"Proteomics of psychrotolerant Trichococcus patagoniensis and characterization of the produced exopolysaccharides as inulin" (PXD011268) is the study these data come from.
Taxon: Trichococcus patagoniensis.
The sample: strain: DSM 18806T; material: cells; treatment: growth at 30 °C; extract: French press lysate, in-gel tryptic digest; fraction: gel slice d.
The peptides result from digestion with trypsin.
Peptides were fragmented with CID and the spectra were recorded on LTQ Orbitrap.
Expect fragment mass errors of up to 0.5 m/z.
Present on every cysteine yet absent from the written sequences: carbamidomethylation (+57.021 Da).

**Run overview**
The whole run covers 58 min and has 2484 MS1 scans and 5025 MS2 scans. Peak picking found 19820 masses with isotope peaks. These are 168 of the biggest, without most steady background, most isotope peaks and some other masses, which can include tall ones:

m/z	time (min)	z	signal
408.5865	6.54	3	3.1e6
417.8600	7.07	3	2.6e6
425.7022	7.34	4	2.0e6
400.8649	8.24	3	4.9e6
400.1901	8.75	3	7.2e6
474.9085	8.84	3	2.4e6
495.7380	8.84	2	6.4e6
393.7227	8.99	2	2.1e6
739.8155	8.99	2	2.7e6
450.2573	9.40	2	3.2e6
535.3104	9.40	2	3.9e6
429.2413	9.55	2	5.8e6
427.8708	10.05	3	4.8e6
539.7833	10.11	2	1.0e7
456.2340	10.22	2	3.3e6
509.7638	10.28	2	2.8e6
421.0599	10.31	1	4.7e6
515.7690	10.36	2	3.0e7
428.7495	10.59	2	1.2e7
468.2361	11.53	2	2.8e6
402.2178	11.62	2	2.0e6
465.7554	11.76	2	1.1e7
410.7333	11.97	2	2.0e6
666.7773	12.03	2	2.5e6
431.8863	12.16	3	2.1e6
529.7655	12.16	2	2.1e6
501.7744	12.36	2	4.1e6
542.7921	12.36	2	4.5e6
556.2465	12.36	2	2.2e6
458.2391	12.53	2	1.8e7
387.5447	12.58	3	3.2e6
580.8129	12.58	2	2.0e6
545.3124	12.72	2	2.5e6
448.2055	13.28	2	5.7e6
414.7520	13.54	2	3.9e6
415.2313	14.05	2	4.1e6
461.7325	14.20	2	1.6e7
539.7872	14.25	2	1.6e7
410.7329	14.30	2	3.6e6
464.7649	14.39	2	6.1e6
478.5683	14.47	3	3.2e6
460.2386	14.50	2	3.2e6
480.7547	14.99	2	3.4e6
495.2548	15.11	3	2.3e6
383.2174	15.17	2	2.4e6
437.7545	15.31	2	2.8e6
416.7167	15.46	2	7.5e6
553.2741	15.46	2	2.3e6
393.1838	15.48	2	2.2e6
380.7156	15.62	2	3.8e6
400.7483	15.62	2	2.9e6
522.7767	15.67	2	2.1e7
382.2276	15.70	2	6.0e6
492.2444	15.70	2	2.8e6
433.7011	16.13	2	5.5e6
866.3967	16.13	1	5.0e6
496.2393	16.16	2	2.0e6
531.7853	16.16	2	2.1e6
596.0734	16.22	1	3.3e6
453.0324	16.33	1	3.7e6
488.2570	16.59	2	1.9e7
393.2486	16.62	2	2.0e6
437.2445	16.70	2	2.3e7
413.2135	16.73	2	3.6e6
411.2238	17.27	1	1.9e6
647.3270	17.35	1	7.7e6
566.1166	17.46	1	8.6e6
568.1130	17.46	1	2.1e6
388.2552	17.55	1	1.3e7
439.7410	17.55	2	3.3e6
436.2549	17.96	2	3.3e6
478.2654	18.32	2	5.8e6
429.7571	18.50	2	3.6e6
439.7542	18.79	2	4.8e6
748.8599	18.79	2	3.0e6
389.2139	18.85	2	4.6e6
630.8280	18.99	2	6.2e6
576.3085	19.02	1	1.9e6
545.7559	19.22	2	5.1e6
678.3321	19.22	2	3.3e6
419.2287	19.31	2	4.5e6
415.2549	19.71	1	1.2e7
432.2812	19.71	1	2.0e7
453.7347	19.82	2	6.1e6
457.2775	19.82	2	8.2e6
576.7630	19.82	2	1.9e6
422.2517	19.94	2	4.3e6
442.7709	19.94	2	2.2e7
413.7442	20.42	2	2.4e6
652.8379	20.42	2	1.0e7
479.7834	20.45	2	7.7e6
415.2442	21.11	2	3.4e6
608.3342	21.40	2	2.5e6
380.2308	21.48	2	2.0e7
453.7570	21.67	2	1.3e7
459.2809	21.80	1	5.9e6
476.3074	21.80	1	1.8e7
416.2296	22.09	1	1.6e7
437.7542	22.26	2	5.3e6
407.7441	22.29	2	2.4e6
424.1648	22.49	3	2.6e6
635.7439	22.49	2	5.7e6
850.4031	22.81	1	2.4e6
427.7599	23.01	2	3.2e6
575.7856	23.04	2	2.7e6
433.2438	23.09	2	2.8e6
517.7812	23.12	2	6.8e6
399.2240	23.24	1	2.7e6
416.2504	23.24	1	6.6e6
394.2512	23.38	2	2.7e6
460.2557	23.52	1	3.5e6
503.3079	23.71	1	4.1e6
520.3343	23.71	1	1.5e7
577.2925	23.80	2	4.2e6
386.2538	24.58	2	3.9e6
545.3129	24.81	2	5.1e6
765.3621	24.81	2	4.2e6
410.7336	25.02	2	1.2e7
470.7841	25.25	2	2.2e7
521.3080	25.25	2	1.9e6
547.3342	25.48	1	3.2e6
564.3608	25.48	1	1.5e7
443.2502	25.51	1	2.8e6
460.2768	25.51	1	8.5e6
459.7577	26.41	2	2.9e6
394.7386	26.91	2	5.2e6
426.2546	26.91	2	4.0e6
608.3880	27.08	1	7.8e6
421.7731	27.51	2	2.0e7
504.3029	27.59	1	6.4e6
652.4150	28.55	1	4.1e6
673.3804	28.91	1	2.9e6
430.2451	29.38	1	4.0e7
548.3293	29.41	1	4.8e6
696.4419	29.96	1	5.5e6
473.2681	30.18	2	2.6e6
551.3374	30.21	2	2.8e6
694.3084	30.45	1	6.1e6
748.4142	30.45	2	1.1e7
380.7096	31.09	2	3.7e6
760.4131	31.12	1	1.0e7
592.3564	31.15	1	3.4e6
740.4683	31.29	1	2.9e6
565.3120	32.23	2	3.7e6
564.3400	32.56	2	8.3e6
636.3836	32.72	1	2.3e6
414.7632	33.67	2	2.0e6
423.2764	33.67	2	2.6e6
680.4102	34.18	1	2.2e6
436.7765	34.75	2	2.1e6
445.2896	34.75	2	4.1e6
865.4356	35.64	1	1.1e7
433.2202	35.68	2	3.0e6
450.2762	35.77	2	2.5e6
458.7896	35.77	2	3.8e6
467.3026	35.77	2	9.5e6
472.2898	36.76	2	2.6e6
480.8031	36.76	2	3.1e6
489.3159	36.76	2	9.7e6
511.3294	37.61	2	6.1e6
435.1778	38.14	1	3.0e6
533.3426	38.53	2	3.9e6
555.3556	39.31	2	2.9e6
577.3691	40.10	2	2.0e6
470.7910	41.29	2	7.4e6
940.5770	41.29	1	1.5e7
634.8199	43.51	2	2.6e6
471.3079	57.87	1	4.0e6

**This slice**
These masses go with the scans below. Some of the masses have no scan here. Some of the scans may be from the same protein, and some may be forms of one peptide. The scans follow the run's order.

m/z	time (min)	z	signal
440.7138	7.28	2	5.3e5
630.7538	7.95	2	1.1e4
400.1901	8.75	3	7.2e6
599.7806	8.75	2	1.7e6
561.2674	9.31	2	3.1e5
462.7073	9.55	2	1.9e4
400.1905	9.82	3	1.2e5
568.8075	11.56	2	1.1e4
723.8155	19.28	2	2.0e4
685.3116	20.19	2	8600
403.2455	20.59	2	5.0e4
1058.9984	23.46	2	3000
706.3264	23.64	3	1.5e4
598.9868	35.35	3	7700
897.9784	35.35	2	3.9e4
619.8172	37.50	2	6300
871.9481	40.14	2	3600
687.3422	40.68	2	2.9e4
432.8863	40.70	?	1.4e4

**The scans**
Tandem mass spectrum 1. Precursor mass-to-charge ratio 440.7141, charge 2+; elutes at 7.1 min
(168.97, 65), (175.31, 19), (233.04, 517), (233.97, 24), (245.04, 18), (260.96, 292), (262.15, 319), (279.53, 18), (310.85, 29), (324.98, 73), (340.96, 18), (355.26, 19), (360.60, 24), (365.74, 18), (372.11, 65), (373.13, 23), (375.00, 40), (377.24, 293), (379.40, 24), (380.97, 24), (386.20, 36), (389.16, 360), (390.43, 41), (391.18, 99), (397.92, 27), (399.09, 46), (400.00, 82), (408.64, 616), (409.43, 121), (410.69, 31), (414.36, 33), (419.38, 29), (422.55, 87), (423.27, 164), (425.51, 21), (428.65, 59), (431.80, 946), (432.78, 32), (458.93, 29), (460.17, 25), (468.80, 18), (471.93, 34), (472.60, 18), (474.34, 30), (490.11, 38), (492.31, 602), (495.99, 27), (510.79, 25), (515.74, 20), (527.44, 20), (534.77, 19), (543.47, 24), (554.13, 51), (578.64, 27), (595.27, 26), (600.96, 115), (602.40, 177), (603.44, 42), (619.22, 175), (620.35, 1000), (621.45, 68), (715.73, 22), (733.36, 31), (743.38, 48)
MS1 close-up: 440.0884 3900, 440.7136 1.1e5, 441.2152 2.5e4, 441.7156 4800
Proposed sequence: M[+15.9949]IQTESR
Assignment confidence: very strong
What each peak is: a2 233.04, b2 260.96, y2 262.15, b3-NH3 372.11, b3 389.16, y3 391.18, precursor-H2O++ 431.80, y4 492.31, b5 619.22, y5 620.35, y5 isotope 621.45, y6 733.36

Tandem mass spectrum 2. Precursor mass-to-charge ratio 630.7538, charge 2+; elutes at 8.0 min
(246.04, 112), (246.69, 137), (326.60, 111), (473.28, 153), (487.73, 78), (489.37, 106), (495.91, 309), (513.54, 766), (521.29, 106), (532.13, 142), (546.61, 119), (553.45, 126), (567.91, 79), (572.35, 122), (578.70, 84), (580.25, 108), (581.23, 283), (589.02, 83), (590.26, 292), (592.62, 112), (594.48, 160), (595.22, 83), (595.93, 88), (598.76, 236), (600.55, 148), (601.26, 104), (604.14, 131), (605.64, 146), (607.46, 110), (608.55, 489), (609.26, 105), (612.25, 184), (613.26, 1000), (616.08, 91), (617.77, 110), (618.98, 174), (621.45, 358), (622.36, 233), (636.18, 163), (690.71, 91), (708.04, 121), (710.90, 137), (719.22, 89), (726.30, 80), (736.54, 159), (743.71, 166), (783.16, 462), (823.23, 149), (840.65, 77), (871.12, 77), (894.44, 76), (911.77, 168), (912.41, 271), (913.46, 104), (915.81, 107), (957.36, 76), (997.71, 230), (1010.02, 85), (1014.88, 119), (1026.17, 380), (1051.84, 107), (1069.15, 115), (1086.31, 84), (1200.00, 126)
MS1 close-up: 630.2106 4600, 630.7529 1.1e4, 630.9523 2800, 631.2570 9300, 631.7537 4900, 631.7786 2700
Proposed sequence: AYNEM[+15.9949]M[+15.9949]NEAR
Assignment confidence: very strong
What each peak is: y2 246.04, y4 489.37, y8++ 513.54, y9++ 595.22, precursor-H2O++ 621.45, y5 636.18, y6 783.16, y7-H2O 894.44, y7 912.41, y7 isotope 913.46, y8 1026.17, b9 1086.31

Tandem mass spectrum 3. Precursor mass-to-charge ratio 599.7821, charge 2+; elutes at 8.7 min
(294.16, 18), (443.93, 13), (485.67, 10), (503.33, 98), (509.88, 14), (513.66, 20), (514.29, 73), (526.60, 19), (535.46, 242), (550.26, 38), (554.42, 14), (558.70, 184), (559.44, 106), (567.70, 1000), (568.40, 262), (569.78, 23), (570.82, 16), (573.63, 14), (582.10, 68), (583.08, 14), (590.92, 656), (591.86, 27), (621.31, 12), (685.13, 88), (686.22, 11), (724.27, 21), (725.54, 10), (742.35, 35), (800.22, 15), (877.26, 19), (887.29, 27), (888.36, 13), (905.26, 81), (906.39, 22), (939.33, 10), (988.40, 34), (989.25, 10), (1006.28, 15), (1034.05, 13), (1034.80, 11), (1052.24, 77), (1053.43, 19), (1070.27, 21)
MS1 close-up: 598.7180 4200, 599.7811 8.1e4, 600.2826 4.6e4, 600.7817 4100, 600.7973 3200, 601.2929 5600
Proposed sequence: ELRDNNYM[+15.9949]K
Assignment confidence: very strong
What each peak is: b4 514.29, y8++ 535.46, precursor-H2O++ 590.92, y5 685.13, y5 isotope 686.22, b6-H2O 724.27, b6 742.35, b7-H2O 887.29, b7 905.26, b7 isotope 906.39, b8 1052.24, b8 isotope 1053.43

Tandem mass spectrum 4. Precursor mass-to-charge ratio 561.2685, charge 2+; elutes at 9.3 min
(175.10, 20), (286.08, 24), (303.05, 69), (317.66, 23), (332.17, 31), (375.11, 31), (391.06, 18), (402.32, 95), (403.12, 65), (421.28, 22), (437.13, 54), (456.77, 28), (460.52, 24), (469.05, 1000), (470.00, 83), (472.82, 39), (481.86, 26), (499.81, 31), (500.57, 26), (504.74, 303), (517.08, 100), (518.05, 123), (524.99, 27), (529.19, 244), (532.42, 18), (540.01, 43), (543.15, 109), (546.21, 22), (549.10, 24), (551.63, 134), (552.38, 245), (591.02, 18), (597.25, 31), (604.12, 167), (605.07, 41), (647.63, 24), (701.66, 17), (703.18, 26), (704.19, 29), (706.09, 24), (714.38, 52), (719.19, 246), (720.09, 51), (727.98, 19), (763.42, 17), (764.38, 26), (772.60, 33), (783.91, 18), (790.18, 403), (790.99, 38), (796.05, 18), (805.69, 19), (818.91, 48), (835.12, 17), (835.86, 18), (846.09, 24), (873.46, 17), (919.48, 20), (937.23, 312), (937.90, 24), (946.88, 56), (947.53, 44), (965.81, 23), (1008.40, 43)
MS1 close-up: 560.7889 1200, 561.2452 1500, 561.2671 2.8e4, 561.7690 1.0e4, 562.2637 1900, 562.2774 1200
Proposed sequence: IAM[+15.9949]ADSDVQR
Assignment confidence: very strong
What each peak is: y2-NH3 286.08, y2 303.05, a4 375.11, y8++ 469.05, y9++ 504.74, y4 517.08, b5 518.05, precursor-H2O++ 552.38, y5 604.12, b6 605.07, y6 719.19, b7 720.09, y7 790.18, y7 isotope 790.99, y8 937.23, y9 1008.40

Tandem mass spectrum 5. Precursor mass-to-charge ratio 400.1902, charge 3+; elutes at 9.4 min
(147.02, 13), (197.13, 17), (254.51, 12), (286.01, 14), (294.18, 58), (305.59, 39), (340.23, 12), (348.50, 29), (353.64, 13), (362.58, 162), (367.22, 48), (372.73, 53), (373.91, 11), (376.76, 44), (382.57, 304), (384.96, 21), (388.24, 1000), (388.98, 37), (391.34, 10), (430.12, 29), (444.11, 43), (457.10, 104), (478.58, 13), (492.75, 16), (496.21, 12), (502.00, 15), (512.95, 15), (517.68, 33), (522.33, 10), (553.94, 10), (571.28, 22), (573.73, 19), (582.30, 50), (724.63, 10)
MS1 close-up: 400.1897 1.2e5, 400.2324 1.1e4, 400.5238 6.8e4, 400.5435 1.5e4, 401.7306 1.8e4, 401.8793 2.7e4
Proposed sequence: ELRDNNYM[+15.9949]K
Assignment confidence: very strong
What each peak is: y2 294.18, b5-H2O++ 305.59, b6-H2O++ 362.58, y3 457.10, b8-H2O++ 517.68, y4 571.28

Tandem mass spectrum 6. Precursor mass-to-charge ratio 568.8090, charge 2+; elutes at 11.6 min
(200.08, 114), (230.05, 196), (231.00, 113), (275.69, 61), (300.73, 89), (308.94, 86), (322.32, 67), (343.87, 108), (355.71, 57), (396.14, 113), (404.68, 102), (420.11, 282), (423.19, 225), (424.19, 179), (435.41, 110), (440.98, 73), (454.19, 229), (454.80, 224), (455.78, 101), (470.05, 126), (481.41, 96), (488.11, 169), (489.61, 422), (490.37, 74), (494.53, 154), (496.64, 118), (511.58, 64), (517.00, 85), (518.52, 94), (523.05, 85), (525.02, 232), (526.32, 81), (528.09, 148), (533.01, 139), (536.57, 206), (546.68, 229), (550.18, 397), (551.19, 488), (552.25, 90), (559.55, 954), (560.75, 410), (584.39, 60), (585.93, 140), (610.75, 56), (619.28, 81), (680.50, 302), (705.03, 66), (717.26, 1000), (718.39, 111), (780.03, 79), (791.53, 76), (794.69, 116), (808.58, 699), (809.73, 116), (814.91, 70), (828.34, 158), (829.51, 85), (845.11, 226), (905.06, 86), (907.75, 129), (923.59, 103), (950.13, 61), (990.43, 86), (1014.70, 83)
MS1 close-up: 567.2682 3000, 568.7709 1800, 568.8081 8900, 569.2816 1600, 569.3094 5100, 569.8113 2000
Proposed sequence: TGAVQEKTFR
Assignment confidence: very strong
What each peak is: b3 230.05, y2 322.32, y6++ 404.68, y3 423.19, y7++ 454.19, y8++ 489.61, y9++ 518.52, y4 551.19, y4 isotope 552.25, precursor-H2O++ 559.55, y5 680.50, y6-NH3 791.53, y6 808.58, y6 isotope 809.73

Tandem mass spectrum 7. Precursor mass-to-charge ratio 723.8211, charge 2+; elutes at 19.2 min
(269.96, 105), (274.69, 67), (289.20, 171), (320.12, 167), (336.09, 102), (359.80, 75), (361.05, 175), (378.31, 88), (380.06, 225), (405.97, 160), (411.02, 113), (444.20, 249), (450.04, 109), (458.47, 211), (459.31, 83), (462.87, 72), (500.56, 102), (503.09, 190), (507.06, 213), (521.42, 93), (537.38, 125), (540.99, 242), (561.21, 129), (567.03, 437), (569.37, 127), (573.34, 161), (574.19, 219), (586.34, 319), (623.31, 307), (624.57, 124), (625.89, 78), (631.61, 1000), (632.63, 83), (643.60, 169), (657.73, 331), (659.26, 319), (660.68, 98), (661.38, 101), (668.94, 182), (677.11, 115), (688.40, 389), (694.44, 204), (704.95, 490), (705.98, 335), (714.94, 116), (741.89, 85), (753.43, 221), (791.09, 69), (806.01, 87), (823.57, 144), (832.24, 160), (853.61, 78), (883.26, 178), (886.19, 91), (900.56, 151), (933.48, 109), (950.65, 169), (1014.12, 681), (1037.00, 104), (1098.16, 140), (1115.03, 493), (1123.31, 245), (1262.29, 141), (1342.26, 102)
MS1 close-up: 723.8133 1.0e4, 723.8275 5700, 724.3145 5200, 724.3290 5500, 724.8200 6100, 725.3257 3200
Proposed sequence: AIFTNM[+15.9949]ETTDCK
Assignment confidence: very strong
What each peak is: y2-H2O 289.20, y10++ 631.61, y11++ 688.40, b6 694.44, precursor-H2O++ 714.94, y6 753.43, y7-NH3 883.26, y8 1014.12, b10-NH3 1123.31, y10 1262.29

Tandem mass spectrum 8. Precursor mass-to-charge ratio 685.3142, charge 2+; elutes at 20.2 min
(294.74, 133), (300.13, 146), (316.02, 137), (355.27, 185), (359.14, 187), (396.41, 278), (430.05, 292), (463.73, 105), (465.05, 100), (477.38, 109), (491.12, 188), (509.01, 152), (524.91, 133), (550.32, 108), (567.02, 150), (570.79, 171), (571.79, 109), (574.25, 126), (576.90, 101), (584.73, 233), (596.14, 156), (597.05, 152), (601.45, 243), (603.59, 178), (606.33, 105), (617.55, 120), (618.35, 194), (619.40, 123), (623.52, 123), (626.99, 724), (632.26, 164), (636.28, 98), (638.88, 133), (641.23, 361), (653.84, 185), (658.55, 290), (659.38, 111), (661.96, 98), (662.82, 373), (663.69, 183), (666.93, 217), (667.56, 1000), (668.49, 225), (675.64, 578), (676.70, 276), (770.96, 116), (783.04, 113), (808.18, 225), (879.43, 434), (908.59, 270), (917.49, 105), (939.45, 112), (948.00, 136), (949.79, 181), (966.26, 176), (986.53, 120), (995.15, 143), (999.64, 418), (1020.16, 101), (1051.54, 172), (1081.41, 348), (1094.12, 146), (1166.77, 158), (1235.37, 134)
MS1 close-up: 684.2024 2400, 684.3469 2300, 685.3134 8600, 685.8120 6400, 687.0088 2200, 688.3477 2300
Proposed sequence: WLAHDGQASDGNV
Assignment confidence: very strong
What each peak is: b2 300.13, y5 491.12, b12++ 626.99, b7 808.18, b8 879.43, b9 966.26, y10 999.64, b10 1081.41, b12-NH3 1235.37

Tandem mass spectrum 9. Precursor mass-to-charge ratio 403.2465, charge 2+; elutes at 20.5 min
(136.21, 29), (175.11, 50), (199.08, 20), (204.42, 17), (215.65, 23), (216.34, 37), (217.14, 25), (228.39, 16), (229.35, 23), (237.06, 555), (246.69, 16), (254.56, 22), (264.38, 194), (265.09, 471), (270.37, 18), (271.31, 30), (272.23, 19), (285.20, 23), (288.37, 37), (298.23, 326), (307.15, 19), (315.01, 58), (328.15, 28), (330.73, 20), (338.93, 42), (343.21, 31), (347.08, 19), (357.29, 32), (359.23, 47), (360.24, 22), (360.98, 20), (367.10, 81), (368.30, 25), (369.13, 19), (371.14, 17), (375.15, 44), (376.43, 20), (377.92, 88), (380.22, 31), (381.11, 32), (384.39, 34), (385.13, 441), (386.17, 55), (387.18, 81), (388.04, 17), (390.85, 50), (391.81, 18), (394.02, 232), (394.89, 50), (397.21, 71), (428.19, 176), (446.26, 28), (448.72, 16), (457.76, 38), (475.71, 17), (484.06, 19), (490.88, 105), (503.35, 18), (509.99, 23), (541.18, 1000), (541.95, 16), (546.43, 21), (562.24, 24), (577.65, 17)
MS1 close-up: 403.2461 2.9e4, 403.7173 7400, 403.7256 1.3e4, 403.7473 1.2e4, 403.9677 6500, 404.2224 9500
Proposed sequence: TYIIAPK
Assignment confidence: moderate
What each peak is: a2 237.06, b2 265.09, y3 315.01, b3 377.92, precursor-H2O++ 394.02, y4 428.19, b4 490.88, y5 541.18, b5 562.24

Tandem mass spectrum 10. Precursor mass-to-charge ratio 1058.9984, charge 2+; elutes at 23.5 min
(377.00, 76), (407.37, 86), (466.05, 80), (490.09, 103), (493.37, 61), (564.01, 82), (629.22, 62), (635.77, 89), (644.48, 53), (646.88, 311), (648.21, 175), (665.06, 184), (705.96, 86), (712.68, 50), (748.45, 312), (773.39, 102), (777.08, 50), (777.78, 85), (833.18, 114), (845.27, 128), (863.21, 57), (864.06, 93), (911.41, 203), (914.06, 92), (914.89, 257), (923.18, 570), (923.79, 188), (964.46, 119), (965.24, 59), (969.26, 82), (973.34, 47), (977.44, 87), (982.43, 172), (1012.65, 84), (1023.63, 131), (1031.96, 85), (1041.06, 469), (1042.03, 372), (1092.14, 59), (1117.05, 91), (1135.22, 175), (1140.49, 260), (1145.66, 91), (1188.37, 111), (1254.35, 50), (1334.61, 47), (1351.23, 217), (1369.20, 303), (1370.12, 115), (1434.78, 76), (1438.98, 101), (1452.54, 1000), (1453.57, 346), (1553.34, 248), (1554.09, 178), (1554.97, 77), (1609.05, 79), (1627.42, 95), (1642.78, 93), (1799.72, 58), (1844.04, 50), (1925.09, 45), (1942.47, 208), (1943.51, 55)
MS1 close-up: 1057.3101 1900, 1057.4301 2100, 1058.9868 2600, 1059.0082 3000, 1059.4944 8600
Proposed sequence: ATVYETPTNSAAYEESEVR
Assignment confidence: strong
What each peak is: y4 490.09, b5 564.01, b6 665.06, y6 748.45, y14++ 777.78, b8-H2O 845.27, b8 863.21, y7 911.41, y16++ 923.18, y17++ 973.34, b9 977.44, y8 982.43, y18++ 1023.63, b11 1135.22, y10 1140.49, b12-H2O 1188.37, y11 1254.35, y13-H2O 1434.78, y13 1452.54, y13 isotope 1453.57, b15 1627.42

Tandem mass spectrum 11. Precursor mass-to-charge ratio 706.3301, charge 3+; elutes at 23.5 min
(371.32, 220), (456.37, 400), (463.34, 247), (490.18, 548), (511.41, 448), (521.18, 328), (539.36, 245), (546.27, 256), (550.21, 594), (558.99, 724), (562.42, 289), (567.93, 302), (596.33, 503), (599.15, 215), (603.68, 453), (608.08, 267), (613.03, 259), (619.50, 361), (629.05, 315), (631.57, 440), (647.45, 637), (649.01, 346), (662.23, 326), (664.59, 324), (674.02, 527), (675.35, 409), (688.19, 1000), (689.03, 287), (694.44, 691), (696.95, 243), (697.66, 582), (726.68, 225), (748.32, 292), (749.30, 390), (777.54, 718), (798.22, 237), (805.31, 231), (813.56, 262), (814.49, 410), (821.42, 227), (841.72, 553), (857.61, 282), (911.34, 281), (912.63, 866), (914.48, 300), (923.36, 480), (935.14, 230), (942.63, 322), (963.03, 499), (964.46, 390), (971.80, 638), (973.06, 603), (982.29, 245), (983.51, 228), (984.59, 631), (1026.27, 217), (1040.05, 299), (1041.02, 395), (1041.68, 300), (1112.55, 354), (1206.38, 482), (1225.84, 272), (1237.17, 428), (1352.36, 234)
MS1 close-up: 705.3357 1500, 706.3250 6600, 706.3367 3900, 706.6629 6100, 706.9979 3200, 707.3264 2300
The same neutral mass as scan 10, at another charge and at about the same time. The peaks in common include scan 10's y4, y6, y7, y8, y14++, y16++ and y17++.
Proposed sequence: ATVYETPTNSAAYEESEVR
Assignment confidence: very strong
What each peak is: y7++ 456.37, y4 490.18, b5-H2O 546.27, b12++ 603.68, y5 619.50, y13++ 726.68, y6 748.32, y14++ 777.54, b15-H2O++ 805.31, b15++ 814.49, y15++ 841.72, y7 911.34, y16++ 923.36, b18-H2O++ 963.03, b18++ 971.80, y17++ 973.06, y8 982.29, b12 1206.38

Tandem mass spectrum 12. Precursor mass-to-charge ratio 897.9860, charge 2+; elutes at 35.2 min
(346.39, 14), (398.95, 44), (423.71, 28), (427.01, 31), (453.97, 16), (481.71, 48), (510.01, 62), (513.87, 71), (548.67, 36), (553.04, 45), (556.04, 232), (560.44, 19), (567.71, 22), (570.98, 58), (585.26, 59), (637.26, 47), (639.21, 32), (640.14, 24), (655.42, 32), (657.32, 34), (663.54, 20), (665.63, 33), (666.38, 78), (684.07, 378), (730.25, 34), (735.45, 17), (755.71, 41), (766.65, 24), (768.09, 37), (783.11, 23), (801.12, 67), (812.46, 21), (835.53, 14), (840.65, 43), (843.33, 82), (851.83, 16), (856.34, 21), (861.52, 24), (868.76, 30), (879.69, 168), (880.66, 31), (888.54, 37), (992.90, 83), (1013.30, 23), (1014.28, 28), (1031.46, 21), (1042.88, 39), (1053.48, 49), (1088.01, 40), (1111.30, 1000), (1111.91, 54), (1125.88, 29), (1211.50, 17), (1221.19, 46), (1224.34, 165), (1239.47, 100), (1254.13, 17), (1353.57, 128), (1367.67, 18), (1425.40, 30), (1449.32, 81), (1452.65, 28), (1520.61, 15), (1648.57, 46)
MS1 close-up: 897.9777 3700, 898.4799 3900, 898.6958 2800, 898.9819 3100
Proposed sequence: GDLGVEIPTEEVPIAQK
Assignment confidence: very strong
What each peak is: b6-H2O 553.04, y5 556.04, b6 570.98, y6-H2O 637.26, b7 684.07, y9 1014.28, y10 1111.30, b12-H2O 1221.19, y11 1224.34, b12 1239.47, y12 1353.57, b14 1449.32, y13 1452.65, b15 1520.61, b16 1648.57

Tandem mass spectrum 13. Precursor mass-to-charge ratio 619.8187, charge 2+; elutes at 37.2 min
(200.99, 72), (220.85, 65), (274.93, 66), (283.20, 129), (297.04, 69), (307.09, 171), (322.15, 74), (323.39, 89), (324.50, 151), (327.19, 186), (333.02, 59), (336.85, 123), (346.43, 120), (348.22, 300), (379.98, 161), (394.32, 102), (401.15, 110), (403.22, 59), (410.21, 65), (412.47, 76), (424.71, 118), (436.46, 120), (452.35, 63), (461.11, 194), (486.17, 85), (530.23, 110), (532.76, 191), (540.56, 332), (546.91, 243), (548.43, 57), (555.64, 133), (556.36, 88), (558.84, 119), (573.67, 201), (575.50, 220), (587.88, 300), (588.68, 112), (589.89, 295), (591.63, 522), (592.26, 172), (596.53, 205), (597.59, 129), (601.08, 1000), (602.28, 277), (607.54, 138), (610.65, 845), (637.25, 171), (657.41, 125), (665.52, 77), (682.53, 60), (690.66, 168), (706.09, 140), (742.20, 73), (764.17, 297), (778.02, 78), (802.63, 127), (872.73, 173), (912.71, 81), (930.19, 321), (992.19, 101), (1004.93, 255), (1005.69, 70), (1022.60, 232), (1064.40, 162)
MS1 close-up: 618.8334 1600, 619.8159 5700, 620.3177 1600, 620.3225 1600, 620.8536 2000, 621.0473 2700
Proposed sequence: SSFDDILLNSK
Assignment confidence: strong
What each peak is: b3 322.15, y3 348.22, y4 461.11, y9++ 532.76, precursor-H2O++ 610.65, b7 778.02, y9 1064.40

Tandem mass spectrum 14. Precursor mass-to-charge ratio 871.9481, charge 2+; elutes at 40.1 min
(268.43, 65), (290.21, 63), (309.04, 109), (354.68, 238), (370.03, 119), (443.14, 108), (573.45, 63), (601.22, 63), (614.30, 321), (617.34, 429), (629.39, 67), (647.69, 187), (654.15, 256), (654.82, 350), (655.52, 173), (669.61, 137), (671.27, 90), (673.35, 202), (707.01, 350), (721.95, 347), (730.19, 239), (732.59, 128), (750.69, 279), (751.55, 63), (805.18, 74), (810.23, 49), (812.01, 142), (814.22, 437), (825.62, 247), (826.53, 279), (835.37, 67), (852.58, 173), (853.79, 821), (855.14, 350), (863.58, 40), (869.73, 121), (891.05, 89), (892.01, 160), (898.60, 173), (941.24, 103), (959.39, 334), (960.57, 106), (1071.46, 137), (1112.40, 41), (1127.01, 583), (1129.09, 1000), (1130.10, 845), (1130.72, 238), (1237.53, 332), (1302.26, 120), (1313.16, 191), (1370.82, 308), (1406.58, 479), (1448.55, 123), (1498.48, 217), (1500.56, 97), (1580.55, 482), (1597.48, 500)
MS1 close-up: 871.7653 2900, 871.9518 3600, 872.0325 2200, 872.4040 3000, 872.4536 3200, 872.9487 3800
Proposed sequence: IENQEGLDNIDEILK
Assignment confidence: very strong
What each peak is: b5 614.30, y5 617.34, b6-NH3 654.15, b6 671.27, y6 730.19, y7-H2O 826.53, y8 959.39, y8 isotope 960.57, y10-NH3 1112.40, b12 1370.82, y13 1500.56

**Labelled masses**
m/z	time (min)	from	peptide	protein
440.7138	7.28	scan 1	M[+15.9949]IQTESR	rplN
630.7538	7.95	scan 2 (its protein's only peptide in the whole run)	AYNEM[+15.9949]M[+15.9949]NEAR	UPF0145 protein C8U37_11163 (A0A2T5IJH6) (rests on one peptide)
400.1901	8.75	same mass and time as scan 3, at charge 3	ELRDNNYM[+15.9949]K	rplN
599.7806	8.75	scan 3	ELRDNNYM[+15.9949]K	rplN
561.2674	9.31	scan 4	IAM[+15.9949]ADSDVQR	hisB
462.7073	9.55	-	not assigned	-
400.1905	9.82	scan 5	ELRDNNYM[+15.9949]K	rplN
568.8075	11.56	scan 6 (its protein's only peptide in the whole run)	TGAVQEKTFR	efp (rests on one peptide)
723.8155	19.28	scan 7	AIFTNM[+15.9949]ETTDCK	DUF1349 domain-containing protein (A0A2T5IJ10)
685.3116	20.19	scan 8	WLAHDGQASDGNV	DUF1349 domain-containing protein (A0A2T5IJ10)
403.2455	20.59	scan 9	TYIIAPK (uncertain)	rplB, if the peptide is right
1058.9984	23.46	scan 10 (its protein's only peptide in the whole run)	ATVYETPTNSAAYEESEVR	6-carboxy-5,6,7,8-tetrahydropterin synthase (A0A2T5IJ18) (rests on one peptide)
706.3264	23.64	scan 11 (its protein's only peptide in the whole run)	ATVYETPTNSAAYEESEVR	6-carboxy-5,6,7,8-tetrahydropterin synthase (A0A2T5IJ18) (rests on one peptide)
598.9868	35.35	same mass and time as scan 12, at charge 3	GDLGVEIPTEEVPIAQK	Pyruvate kinase (A0A2T5ILI6)
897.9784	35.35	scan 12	GDLGVEIPTEEVPIAQK	Pyruvate kinase (A0A2T5ILI6)
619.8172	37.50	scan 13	SSFDDILLNSK	UPF0291 protein C8U37_12911 (A0A2T5I954)
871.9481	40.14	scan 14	IENQEGLDNIDEILK	Pyruvate kinase (A0A2T5ILI6)
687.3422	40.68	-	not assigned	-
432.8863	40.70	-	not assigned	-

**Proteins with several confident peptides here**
- Scans 1, 3 and 5: 2 peptides of Large ribosomal subunit protein uL14 (rplN, A0A2T5IP84). These scans cover residues 1-7 and 105-113 of its 122 residues.
- Scans 7 and 8: 2 peptides of DUF1349 domain-containing protein (C8U37_11290, A0A2T5IJ10). These scans cover residues 179-203 of its 203 residues.
- Scans 12 and 14: 2 peptides of Pyruvate kinase (C8U37_10753, A0A2T5ILI6). These scans cover residues 221-235 and 245-261 of its 585 residues.